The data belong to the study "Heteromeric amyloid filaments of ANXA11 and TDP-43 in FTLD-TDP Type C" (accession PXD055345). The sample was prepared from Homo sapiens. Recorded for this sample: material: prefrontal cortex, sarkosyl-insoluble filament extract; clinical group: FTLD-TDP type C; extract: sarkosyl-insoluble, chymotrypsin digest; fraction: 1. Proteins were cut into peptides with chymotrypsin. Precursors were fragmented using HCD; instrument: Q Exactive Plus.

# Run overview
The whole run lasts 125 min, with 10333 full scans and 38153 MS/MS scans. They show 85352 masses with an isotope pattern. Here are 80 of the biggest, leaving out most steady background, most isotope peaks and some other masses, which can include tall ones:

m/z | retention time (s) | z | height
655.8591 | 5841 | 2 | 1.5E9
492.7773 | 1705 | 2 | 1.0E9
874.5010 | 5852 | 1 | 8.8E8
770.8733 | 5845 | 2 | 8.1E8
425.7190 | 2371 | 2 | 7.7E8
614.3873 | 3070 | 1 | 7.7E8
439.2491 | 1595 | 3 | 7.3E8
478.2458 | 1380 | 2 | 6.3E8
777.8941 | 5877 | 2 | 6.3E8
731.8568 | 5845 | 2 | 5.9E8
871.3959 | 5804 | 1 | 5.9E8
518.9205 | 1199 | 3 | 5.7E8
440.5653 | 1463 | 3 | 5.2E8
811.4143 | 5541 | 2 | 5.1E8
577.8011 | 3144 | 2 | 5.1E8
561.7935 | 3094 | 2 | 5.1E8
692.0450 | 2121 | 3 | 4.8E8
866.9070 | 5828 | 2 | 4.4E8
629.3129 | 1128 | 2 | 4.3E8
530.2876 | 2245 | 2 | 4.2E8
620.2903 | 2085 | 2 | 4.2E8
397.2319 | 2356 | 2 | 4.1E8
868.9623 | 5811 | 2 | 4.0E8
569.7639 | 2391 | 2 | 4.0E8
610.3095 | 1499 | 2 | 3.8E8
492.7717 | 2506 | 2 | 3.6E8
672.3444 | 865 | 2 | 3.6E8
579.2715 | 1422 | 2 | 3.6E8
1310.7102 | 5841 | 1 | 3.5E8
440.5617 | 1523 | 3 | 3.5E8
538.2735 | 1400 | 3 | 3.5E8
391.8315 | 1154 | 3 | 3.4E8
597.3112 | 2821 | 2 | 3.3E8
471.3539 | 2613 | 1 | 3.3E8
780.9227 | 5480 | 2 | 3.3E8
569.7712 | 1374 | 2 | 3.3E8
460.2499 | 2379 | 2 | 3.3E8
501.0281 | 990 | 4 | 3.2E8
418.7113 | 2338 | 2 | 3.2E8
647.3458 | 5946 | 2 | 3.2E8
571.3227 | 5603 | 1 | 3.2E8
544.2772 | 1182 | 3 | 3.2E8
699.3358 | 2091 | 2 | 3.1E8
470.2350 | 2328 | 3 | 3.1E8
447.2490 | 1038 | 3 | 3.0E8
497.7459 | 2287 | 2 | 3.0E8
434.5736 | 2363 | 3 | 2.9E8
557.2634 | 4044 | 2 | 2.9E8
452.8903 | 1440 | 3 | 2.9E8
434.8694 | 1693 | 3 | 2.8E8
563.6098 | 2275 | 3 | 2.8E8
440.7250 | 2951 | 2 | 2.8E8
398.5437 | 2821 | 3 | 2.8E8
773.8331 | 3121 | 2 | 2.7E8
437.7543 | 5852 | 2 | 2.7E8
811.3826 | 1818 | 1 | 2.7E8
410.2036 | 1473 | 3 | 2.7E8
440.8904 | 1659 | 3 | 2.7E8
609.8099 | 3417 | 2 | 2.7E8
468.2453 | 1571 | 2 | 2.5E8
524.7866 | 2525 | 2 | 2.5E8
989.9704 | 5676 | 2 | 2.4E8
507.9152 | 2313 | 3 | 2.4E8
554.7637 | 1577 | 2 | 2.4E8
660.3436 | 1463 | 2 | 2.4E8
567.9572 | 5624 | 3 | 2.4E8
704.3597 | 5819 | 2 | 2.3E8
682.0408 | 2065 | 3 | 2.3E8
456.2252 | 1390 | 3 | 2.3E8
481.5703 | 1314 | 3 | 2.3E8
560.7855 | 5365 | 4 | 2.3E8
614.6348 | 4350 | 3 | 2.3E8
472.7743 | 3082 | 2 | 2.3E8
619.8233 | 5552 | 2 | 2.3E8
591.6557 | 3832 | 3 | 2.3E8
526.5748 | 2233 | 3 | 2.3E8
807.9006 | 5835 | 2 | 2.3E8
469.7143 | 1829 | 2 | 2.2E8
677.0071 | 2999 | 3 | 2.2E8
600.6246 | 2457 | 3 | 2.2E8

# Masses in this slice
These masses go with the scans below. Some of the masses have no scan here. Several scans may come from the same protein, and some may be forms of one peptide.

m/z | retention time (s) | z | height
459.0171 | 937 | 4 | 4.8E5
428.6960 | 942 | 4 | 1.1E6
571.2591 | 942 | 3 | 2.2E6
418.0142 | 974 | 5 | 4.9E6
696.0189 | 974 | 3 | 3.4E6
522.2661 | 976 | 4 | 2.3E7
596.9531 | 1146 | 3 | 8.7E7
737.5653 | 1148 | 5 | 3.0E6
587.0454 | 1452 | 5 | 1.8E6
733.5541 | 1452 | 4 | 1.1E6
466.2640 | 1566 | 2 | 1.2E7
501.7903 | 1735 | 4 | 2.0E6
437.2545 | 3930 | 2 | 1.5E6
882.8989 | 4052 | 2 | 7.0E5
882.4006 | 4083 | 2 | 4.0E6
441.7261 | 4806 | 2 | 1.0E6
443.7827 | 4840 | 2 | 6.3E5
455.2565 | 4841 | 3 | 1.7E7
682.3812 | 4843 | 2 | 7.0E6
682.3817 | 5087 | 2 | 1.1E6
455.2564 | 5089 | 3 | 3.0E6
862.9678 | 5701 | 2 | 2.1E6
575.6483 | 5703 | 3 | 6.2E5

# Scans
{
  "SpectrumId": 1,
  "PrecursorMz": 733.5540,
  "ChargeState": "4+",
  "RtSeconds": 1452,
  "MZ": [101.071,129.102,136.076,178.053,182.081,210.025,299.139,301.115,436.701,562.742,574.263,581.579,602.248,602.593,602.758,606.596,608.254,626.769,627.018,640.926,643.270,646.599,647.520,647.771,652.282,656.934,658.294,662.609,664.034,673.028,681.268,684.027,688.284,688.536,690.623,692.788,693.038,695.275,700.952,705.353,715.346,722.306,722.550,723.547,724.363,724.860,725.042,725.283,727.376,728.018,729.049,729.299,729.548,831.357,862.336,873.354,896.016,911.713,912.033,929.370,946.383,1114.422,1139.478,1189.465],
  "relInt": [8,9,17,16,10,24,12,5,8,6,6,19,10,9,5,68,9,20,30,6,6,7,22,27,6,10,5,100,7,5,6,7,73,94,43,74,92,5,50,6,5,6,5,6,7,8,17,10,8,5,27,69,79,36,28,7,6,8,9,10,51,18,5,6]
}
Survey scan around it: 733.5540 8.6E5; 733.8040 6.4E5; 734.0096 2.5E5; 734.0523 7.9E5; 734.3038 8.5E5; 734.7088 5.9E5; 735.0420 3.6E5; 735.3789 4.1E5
Marked peaks:
ion	m/z
a2	101.071
imm(Y)	136.076
y1	182.081
int. GEN	301.115
y13³⁺	581.579
b17³⁺	606.596
b18³⁺	652.282
y16³⁺	662.609
y5-H2O	681.268
b19³⁺	690.623
y17³⁺	700.952
p-H2O⁴⁺	729.049
p-NH3⁴⁺	729.299
p-NH3⁴⁺ M+1	729.548
b8	831.357
y6	862.336
b9	946.383
y8	1114.422
b12	1189.465
Interpretation: GATDRSQDDGGENRSRDHDYRDMDY
Est. probability: 0.90
Protein: RNA-binding protein 10 (RBM10, P98175)

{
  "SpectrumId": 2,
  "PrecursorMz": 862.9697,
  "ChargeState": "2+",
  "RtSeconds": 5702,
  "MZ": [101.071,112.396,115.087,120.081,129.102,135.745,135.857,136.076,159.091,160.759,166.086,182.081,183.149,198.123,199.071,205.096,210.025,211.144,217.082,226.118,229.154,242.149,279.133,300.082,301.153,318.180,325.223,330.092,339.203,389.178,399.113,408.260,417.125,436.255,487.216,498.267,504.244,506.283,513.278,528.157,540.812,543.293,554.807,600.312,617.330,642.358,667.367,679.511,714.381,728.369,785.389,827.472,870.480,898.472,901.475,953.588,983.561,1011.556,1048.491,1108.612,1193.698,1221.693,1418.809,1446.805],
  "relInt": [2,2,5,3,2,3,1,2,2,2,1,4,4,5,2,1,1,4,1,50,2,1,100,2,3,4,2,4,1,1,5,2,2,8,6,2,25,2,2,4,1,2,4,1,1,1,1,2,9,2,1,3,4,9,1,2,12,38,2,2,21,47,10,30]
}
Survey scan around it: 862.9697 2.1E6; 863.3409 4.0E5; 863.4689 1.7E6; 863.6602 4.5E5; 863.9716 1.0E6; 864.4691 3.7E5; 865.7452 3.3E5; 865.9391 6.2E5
Marked peaks:
ion	m/z
imm(Q)	101.071
imm(Y)	136.076
y1	182.081
int. LP-CO	183.149
int. PQ-CO	198.123
int. LP	211.144
int. PQ	226.118
y2	279.133
int. LPQ	339.203
y3-H2O	389.178
int. PLPQ	436.255
y4-NH3	487.216
y4	504.244
b10²⁺	506.283
b5	513.278
b11²⁺	554.807
b6	600.312
y5	617.330
y6	714.381
b7	728.369
b8	785.389
y7	827.472
a9	870.480
b9	898.472
a10	983.561
b10	1011.556
b11	1108.612
a12	1193.698
b12	1221.693
a14	1418.809
b14	1446.805
Interpretation: GGRELSQGLLPLPQPY
Est. probability: 0.99
Protein: RNA-binding protein 10 (RBM10, P98175)

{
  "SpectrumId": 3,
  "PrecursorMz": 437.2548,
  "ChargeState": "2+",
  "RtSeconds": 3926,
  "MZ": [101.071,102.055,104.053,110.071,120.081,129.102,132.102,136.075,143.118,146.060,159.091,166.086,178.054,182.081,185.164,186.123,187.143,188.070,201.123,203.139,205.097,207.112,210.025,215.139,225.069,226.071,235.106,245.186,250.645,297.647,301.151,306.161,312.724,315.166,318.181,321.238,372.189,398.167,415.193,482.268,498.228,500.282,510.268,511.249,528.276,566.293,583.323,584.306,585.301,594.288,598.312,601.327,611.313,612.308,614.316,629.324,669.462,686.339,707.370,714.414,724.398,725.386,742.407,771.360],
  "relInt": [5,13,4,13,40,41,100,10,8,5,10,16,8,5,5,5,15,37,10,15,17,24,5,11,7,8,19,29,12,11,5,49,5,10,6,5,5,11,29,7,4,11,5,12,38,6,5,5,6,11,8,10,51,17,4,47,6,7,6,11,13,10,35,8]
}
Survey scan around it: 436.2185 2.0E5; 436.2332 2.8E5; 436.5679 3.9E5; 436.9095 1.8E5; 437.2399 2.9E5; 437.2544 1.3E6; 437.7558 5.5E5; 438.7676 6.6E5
Marked peaks:
ion	m/z
y1	132.102
b2	186.123
int. IT-CO	187.143
int. IT	215.139
y2	245.186
b3	301.151
b6-H2O²⁺	306.161
b6²⁺	315.166
b4-NH3	398.167
b4	415.193
a5	500.282
b5-H2O	510.268
b5-NH3	511.249
b5	528.276
a6	601.327
b6-H2O	611.313
b6	629.324
a7	714.414
b7-H2O	724.398
b7-NH3	725.386
b7	742.407
Interpretation: KGDNITLL
Est. probability: 0.95
Protein: Small nuclear ribonucleoprotein E (SNRPE, P62304)

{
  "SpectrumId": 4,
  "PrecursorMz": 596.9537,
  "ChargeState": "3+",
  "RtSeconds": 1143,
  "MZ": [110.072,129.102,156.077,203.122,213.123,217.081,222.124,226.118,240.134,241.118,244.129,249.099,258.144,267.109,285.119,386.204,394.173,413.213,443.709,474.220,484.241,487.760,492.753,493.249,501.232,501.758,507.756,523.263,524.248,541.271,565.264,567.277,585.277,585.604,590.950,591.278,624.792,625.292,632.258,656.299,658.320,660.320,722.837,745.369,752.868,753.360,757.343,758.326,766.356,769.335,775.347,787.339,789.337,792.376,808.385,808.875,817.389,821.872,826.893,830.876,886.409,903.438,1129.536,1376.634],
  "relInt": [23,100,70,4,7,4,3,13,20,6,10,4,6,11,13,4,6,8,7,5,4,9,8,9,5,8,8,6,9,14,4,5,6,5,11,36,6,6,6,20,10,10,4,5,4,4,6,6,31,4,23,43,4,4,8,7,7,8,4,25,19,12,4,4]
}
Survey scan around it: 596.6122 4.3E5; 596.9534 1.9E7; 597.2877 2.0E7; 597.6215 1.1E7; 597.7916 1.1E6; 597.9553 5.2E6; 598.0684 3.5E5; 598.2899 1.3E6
Marked peaks: none
Interpretation: no peptide assigned

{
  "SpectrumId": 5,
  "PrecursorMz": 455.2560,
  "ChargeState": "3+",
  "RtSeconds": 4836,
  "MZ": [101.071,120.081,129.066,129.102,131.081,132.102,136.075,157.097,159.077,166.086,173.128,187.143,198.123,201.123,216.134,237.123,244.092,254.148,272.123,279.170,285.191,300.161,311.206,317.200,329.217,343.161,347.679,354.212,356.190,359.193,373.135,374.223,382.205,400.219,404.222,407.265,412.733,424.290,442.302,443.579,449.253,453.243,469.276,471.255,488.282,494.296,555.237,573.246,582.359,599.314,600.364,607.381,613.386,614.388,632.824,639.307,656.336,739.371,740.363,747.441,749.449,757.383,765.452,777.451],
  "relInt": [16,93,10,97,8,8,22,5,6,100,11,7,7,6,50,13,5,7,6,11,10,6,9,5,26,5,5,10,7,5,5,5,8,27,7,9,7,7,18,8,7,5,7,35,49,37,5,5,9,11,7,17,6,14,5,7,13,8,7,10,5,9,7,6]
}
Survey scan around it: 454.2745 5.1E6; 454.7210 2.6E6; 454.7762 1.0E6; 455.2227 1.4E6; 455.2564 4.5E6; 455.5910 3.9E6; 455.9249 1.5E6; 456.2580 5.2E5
Marked peaks:
ion	m/z
imm(Q)	101.071
imm(F)	120.081
int. GV-CO	129.102
int. GT-CO	131.081
int. GV	157.097
int. GT	159.077
y1	166.086
int. LS-CO	173.128
int. SK-H2O	198.123
int. LS	201.123
int. SK	216.134
int. GVD	272.123
y2	279.170
b3	285.191
b6²⁺	300.161
int. LSK-H2O	311.206
int. LSK	329.217
int. GVDA	343.161
int. GTLS	359.193
y7-H2O²⁺	374.223
b4-H2O	382.205
b4	400.219
y3	407.265
int. LSKI	442.302
p-H2O³⁺	449.253
b5-H2O	453.243
b5	471.255
y4	494.296
b6	599.314
y5	607.381
b7-NH3	639.307
b7	656.336
b8-H2O	739.371
b8-NH3	740.363
y7-H2O	747.441
b8	757.383
y7	765.452
Interpretation: KGVDAQGTLSKIF
Est. probability: 0.99
Protein: Myelin basic protein (MBP, P02686)

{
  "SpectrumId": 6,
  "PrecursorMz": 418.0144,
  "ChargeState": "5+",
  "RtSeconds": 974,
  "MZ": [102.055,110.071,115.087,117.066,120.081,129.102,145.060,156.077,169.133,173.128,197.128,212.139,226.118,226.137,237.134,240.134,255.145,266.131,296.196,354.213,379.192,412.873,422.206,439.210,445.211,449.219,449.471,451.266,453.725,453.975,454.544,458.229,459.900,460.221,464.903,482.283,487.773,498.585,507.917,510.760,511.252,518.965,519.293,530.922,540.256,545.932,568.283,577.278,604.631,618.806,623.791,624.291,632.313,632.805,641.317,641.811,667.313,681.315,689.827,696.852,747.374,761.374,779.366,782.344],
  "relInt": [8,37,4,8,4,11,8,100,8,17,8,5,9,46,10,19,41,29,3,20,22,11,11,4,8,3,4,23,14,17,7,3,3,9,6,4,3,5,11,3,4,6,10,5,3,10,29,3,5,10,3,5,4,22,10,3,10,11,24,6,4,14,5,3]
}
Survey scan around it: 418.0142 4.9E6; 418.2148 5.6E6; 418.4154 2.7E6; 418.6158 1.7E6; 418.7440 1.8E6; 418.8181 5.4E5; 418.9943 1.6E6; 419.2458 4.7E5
Marked peaks:
ion	m/z
imm(E)	102.055
imm(H)	110.071
a2	117.066
b2	145.060
y1	156.077
int. PV-CO	169.133
int. PV	197.128
int. PQ	226.118
y4²⁺	226.137
y2-H2O	237.134
b3-H2O	240.134
y2	255.145
int. PVV	296.196
y3	354.213
y4	451.266
y8-H2O²⁺	460.221
b13³⁺	464.903
b14³⁺	507.917
b15³⁺	545.932
b13²⁺	696.852
b14²⁺	761.374
Interpretation: GSLPQKSHGRTQDENPVVH
Est. probability: 0.90
Protein: Myelin basic protein (MBP, P02686)

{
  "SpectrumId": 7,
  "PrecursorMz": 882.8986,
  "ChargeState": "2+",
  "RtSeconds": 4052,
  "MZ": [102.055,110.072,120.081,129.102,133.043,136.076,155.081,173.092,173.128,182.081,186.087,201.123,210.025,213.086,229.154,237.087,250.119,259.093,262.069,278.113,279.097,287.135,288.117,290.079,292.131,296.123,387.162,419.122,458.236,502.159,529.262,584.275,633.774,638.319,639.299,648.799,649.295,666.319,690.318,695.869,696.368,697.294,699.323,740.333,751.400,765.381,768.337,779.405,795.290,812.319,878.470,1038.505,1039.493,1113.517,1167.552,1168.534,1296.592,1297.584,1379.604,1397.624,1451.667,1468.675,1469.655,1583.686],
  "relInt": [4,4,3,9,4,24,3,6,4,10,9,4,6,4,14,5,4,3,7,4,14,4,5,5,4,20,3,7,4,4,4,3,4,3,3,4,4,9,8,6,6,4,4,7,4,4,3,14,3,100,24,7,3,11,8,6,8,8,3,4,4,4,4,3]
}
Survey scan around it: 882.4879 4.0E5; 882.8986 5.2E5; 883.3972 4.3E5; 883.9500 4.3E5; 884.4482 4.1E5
Marked peaks:
ion	m/z
imm(E)	102.055
imm(H)	110.072
imm(C(cam))	133.043
imm(Y)	136.076
a2	173.128
y1	182.081
b2	201.123
y2-H2O	278.113
y2-NH3	279.097
int. TAN	287.135
y2	296.123
int. C[Carbamidomethyl]EE	419.122
b5	529.262
b10²⁺	584.275
b11²⁺	648.799
b6-NH3	649.295
b6	666.319
b12-H2O²⁺	690.318
b12²⁺	699.323
b7	779.405
b8	878.470
b9	1038.505
b10	1167.552
b11	1296.592
b12	1397.624
b13	1468.675
Interpretation: LSDNVHLVC[Carbamidomethyl]EETANY isolated at M+1
Est. probability: 0.99
Protein: Hsp90 co-chaperone Cdc37 (CDC37, Q16543)

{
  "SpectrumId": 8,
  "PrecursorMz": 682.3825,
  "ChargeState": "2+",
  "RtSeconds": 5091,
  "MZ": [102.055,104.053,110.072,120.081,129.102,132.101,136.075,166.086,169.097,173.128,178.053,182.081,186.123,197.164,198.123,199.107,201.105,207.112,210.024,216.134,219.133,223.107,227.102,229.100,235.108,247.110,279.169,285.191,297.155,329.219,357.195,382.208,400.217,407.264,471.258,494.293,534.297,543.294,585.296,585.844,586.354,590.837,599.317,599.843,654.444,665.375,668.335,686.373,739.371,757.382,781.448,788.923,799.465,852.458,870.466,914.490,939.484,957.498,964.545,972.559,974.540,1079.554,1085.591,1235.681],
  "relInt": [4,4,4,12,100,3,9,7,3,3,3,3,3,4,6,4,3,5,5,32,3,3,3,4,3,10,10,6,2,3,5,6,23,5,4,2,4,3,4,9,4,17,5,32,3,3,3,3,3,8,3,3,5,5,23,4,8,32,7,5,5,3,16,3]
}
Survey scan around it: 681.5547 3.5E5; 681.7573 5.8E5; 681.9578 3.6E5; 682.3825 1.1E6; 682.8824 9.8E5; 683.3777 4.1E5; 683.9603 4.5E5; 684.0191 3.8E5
Same neutral mass as scan 5, in a different charge state, but 4 min later. Shared peaks include that scan's b4, b5, b6, b8, y1, y2, y3 and y4.
Marked peaks:
ion	m/z
imm(F)	120.081
y1	166.086
b2-NH3	169.097
b2	186.123
int. SK-H2O	198.123
int. SK	216.134
y2	279.169
b3	285.191
int. LSK	329.219
b4-H2O	382.208
b4	400.217
y3	407.264
b5	471.258
y4	494.293
b11-H2O²⁺	534.297
b11²⁺	543.294
b12-H2O²⁺	590.837
b6	599.317
b12²⁺	599.843
b8-H2O	739.371
b8	757.382
b9-H2O	852.458
b9	870.466
b10-H2O	939.484
b10	957.498
y9	964.545
b11	1085.591
Interpretation: KGVDAQGTLSKIF
Est. probability: 0.99
Protein: Myelin basic protein (MBP, P02686)

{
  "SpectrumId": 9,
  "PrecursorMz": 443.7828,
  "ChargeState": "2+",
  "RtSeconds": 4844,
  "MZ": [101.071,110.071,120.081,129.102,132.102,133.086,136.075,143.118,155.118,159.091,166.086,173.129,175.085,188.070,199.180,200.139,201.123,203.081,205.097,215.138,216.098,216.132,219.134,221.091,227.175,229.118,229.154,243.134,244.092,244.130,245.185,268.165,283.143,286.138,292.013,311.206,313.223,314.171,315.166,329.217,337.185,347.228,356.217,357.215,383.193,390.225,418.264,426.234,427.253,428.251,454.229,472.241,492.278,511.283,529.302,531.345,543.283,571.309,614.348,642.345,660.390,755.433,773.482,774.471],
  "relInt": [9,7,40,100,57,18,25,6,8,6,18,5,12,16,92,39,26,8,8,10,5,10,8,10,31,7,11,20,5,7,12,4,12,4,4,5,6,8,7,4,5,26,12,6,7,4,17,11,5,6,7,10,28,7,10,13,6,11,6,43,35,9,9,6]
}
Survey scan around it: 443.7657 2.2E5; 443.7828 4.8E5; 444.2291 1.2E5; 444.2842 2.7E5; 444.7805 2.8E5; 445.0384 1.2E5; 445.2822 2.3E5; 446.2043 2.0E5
Marked peaks:
ion	m/z
y1	132.102
a2	199.180
y2-H2O	201.123
y2	219.134
b2	227.175
int. LAK	313.223
int. ELA	314.171
y3-H2O	329.217
y3	347.228
b3	356.217
y4	418.264
int. LELA	427.253
y5	531.345
y6	660.390
Interpretation: ILELAKSL
Est. probability: 0.98
Protein: Hsp90 co-chaperone Cdc37 (CDC37, Q16543)

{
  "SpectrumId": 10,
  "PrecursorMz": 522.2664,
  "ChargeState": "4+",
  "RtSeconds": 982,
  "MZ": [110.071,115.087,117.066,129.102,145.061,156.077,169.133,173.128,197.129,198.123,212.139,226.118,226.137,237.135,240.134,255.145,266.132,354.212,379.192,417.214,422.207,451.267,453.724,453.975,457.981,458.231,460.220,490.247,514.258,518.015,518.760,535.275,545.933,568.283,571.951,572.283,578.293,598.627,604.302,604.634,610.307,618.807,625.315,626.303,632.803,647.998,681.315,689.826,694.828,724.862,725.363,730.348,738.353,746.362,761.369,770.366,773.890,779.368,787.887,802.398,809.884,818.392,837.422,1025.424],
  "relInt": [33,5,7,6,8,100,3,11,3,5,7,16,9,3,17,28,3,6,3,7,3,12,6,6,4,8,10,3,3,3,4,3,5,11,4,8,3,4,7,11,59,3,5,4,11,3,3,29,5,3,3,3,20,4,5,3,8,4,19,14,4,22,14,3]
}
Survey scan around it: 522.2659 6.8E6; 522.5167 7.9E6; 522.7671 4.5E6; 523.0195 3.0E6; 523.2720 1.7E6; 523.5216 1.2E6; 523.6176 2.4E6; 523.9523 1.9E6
The same neutral mass as scan 6, in a different charge state and at about the same time. Recurring here: that scan's b2, b14²⁺, b15³⁺, y1, y2, y3, y4 and y4²⁺.
Marked peaks:
ion	m/z
imm(H)	110.071
a2	117.066
b2	145.061
y1	156.077
int. PV-CO	169.133
int. PV	197.129
int. PQ-CO	198.123
int. PQ	226.118
y4²⁺	226.137
y2-H2O	237.135
b3-H2O	240.134
y2	255.145
y3	354.212
y4	451.267
y16⁴⁺	457.981
y16⁴⁺ M+1	458.231
y8-H2O²⁺	460.220
p-NH3⁴⁺	518.015
y14³⁺	535.275
b15³⁺	545.933
b16³⁺	578.293
y16³⁺	610.307
y11²⁺	626.303
y17³⁺	647.998
y12²⁺	694.828
y13²⁺	738.353
b14²⁺	761.369
y14²⁺	802.398
b15-NH3²⁺	809.884
b15²⁺	818.392
Interpretation: GSLPQKSHGRTQDENPVVH
Est. probability: 0.99
Protein: Myelin basic protein (MBP, P02686)

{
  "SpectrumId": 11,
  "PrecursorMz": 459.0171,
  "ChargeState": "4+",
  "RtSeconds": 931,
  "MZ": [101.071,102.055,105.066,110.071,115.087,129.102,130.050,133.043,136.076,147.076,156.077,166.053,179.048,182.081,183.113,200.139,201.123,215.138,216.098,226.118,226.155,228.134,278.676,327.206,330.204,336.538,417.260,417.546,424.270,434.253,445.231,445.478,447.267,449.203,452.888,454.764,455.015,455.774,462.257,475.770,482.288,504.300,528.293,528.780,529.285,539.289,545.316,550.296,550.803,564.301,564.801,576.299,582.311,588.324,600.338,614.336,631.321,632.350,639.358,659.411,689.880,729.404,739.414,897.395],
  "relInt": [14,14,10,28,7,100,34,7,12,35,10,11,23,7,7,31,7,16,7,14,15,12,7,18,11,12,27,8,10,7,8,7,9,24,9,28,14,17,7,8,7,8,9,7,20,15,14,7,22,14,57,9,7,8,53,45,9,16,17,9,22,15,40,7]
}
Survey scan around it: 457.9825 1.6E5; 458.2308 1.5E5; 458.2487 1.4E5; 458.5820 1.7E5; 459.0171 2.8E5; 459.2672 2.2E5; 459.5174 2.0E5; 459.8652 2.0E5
Marked peaks:
ion	m/z
imm(Q)	101.071
b2-NH3	226.118
b5²⁺	278.676
b6²⁺	327.206
b9³⁺	336.538
y4	417.260
b8-NH3²⁺	447.267
p-NH3⁴⁺	454.764
p-NH3⁴⁺ M+1	455.015
b8²⁺	455.774
y9²⁺	462.257
b9²⁺	504.300
y5-NH3	528.293
y5	545.316
y11-NH3²⁺	582.311
y6-H2O	614.336
y6	632.350
y12²⁺	639.358
y13²⁺	689.880
y7	729.404
y14²⁺	739.414
Interpretation: KNIVTPRTPPPSQGKGR
Est. probability: 0.99
Protein: Myelin basic protein (MBP, P02686)

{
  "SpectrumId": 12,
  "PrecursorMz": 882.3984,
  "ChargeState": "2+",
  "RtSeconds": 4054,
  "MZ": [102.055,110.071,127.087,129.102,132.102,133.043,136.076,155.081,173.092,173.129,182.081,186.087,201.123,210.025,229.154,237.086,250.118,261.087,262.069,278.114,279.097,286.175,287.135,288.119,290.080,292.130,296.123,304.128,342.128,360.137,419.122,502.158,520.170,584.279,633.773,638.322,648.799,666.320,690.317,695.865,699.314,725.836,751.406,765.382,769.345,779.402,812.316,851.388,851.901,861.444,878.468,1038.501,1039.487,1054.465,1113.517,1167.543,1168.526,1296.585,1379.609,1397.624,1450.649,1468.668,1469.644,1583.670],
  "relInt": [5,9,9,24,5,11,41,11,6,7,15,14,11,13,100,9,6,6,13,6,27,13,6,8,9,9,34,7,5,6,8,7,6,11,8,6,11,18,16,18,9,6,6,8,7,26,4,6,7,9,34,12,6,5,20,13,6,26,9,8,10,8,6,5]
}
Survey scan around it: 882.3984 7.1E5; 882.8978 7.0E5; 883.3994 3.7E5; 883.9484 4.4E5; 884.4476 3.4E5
Marked peaks:
ion	m/z
imm(E)	102.055
imm(H)	110.071
imm(C(cam))	133.043
imm(Y)	136.076
int. TA-H2O	155.081
int. TA	173.092
a2	173.129
y1	182.081
int. AN	186.087
b2	201.123
y2-H2O	278.114
y2-NH3	279.097
int. TAN	287.135
int. C[Carbamidomethyl]E	290.080
y2	296.123
int. EET-H2O	342.128
int. EET	360.137
int. C[Carbamidomethyl]EE	419.122
int. C[Carbamidomethyl]EET	520.170
b10²⁺	584.279
a6	638.322
b11²⁺	648.799
b6	666.320
b12-H2O²⁺	690.317
b12²⁺	699.314
b13-H2O²⁺	725.836
a7	751.406
b7	779.402
b8-NH3	861.444
b8	878.468
b9	1038.501
b10	1167.543
b11	1296.585
b12-H2O	1379.609
b12	1397.624
b13-H2O	1450.649
b13	1468.668
Interpretation: LSDNVHLVC[Carbamidomethyl]EETANY
Est. probability: 0.99
Protein: Hsp90 co-chaperone Cdc37 (CDC37, Q16543)

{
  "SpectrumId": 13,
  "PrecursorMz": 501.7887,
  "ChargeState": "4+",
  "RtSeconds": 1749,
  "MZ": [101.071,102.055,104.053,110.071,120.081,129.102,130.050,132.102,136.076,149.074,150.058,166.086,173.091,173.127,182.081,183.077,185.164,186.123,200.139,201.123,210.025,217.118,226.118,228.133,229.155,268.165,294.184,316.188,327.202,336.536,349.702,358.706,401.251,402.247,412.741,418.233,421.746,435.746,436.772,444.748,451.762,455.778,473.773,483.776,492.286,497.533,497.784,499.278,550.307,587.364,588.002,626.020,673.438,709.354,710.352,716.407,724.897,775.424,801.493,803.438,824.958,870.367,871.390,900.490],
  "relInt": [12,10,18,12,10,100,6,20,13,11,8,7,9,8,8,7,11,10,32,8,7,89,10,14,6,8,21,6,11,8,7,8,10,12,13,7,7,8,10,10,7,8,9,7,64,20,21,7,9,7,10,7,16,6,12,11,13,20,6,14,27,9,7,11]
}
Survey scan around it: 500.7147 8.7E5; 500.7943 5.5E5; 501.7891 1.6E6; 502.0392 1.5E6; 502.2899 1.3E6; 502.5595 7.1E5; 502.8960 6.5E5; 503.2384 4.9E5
Compared with scan 11, this peptide measures about 171.09 Da heavier. The peaks in common include that scan's b6²⁺, b8²⁺ and b9³⁺. Shifted by that mass, divided by the ion's charge: that scan's y5 to 716.407 (y7 here), y6 to 803.438 (y8 here), y7 to 900.490 (y9 here), y12²⁺ to 724.897 (y14²⁺ here), y13²⁺ to 775.424 (y15²⁺ here).
Marked peaks:
ion	m/z
y1	132.102
b2-NH3	226.118
y6²⁺	294.184
b6²⁺	327.202
b9³⁺	336.536
y7²⁺	358.706
y4	402.247
b8²⁺	455.778
p-NH3⁴⁺	497.533
p-NH3⁴⁺ M+1	497.784
y10²⁺	499.278
y16³⁺	550.307
y6	587.364
y17³⁺	588.002
y18³⁺	626.020
y7	716.407
y14²⁺	724.897
y15²⁺	775.424
y8	803.438
y16²⁺	824.958
y9	900.490
Interpretation: KNIVTPRTPPPSQ[Deamidated]GKGRGL
Est. probability: 0.99
Protein: Myelin basic protein (MBP, P02686)

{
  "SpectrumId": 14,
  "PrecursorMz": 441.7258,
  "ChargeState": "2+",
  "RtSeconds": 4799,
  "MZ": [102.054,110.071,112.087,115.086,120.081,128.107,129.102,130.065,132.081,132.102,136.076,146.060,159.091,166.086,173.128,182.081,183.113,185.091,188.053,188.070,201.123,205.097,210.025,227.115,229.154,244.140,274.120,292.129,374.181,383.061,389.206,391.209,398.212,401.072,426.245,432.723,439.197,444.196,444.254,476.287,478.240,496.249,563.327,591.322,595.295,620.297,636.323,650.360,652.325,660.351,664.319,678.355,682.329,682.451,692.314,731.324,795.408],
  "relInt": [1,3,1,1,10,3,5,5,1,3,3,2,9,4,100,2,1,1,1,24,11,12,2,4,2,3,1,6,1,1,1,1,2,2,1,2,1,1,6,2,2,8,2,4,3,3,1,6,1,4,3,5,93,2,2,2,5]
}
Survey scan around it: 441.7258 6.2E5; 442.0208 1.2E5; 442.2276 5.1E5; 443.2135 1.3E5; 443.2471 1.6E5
Marked peaks:
ion	m/z
imm(R-NH3)	112.087
imm(F)	120.081
imm(W)	159.091
a2	173.128
b2-H2O	183.113
b2	201.123
y1	205.097
int. SR	244.140
y2-H2O	274.120
y2	292.129
y6-H2O²⁺	389.206
int. SRF	391.209
y6²⁺	398.212
b4-H2O	426.245
p-H2O²⁺	432.723
y3	439.197
b4	444.254
int. SRFS	478.240
a5	563.327
b5	591.322
y4	595.295
a6	650.360
b6-H2O	660.351
y5-H2O	664.319
b6	678.355
y5	682.329
y6	795.408
Interpretation: SLSRFSW
Est. probability: 0.99
Protein: Myelin basic protein (MBP, P02686)

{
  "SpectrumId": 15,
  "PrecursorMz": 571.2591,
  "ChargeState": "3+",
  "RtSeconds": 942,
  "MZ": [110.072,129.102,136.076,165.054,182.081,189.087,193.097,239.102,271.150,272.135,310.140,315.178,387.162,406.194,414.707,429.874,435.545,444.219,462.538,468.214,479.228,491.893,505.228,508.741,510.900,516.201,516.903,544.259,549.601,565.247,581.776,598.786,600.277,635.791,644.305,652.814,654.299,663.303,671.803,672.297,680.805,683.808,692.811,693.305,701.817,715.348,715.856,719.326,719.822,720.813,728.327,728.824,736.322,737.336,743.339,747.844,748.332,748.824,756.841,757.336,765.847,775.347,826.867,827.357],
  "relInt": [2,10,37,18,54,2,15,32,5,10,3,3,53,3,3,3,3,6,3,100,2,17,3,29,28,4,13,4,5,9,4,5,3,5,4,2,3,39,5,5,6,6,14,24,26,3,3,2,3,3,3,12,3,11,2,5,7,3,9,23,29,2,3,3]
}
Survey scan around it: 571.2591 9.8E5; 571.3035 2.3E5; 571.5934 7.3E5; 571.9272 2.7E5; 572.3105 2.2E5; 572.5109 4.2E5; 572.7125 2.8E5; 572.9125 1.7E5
Marked peaks:
ion	m/z
imm(Y)	136.076
y1	182.081
y2	239.102
b2	272.135
y3	310.140
b3	387.162
b6-NH3²⁺	406.194
b6²⁺	414.707
int. RESA	444.219
b7²⁺	479.228
b4	516.201
y11²⁺	598.786
b10-NH3²⁺	600.277
b11-NH3²⁺	635.791
b11²⁺	644.305
b5-H2O	654.299
y12²⁺	663.303
b12-H2O²⁺	692.811
b12-NH3²⁺	693.305
b12²⁺	701.817
y13²⁺	720.813
b13-H2O²⁺	728.327
b13-NH3²⁺	728.824
b13²⁺	737.336
b14-H2O²⁺	756.841
b14-NH3²⁺	757.336
b14²⁺	765.847
Interpretation: RDDERRESATADAGY
Est. probability: 0.99
Protein: RNA-binding protein 10 (RBM10, P98175)

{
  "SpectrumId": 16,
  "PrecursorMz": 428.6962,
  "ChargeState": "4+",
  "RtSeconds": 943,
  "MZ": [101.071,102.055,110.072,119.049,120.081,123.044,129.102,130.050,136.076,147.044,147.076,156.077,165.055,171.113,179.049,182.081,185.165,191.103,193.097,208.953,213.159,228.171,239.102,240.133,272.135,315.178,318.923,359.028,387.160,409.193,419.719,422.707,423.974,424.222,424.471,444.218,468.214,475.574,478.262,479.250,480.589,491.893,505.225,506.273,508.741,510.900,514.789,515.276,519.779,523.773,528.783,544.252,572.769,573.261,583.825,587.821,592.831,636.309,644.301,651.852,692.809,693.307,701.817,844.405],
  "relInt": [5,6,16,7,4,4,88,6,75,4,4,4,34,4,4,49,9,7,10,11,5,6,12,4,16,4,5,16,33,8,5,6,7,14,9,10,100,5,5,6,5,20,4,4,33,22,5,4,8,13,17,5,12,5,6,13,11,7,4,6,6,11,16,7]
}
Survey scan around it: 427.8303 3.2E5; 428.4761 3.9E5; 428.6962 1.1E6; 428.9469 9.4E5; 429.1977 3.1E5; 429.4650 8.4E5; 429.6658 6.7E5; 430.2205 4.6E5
Same neutral mass as scan 15, at another charge and at about the same time. The peaks in common include that scan's b2, b3, b11²⁺, b12²⁺, y1 and y2.
Marked peaks:
ion	m/z
imm(E)	102.055
imm(Y)	136.076
y1	182.081
y2	239.102
b2	272.135
b3	387.160
int. RESA	444.218
b12³⁺	468.214
b13³⁺	491.893
b14³⁺	510.900
b11²⁺	644.301
b12-H2O²⁺	692.809
b12-NH3²⁺	693.307
b12²⁺	701.817
Interpretation: RDDERRESATADAGY
Est. probability: 0.90
Protein: RNA-binding protein 10 (RBM10, P98175)

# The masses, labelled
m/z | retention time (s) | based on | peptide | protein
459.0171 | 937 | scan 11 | KNIVTPRTPPPSQGKGR | MBP
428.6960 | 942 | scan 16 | RDDERRESATADAGY | RBM10
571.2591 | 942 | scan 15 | RDDERRESATADAGY | RBM10
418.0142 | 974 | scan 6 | GSLPQKSHGRTQDENPVVH | MBP
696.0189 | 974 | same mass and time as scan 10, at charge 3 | GSLPQKSHGRTQDENPVVH | MBP
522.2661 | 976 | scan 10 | GSLPQKSHGRTQDENPVVH | MBP
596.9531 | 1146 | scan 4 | unassigned | -
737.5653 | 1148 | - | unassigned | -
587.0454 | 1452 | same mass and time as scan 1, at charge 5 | GATDRSQDDGGENRSRDHDYRDMDY | RBM10
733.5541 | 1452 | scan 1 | GATDRSQDDGGENRSRDHDYRDMDY | RBM10
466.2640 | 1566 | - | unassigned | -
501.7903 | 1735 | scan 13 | KNIVTPRTPPPSQ[Deamidated]GKGRGL | MBP
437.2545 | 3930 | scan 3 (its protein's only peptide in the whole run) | KGDNITLL | SNRPE (rests on one peptide)
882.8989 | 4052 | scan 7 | LSDNVHLVC[Carbamidomethyl]EETANY isolated at M+1 | CDC37
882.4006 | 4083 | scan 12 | LSDNVHLVC[Carbamidomethyl]EETANY | CDC37
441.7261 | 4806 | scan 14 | SLSRFSW | MBP
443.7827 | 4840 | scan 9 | ILELAKSL | CDC37
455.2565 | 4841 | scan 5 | KGVDAQGTLSKIF | MBP
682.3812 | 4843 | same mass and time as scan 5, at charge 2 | KGVDAQGTLSKIF | MBP
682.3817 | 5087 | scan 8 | KGVDAQGTLSKIF | MBP
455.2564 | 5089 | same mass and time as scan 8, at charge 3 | KGVDAQGTLSKIF | MBP
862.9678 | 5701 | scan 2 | GGRELSQGLLPLPQPY | RBM10
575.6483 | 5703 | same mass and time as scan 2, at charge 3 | GGRELSQGLLPLPQPY | RBM10

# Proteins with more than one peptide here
- Scans 1, 2, 15 and 16: 3 peptides of RNA-binding protein 10 (RBM10, P98175). These scans cover residues 17-41, 261-276 and 680-694 of its 930 residues.
- Scans 5, 6, 8, 10, 11, 13 and 14: 5 peptides of Myelin basic protein (MBP, P02686). These scans cover residues 204-222, 225-250 and 276-288 of its 304 residues.
- Scans 7, 9 and 12: 2 peptides of Hsp90 co-chaperone Cdc37 (CDC37, Q16543). These scans cover residues 175-189 and 219-226 of its 378 residues.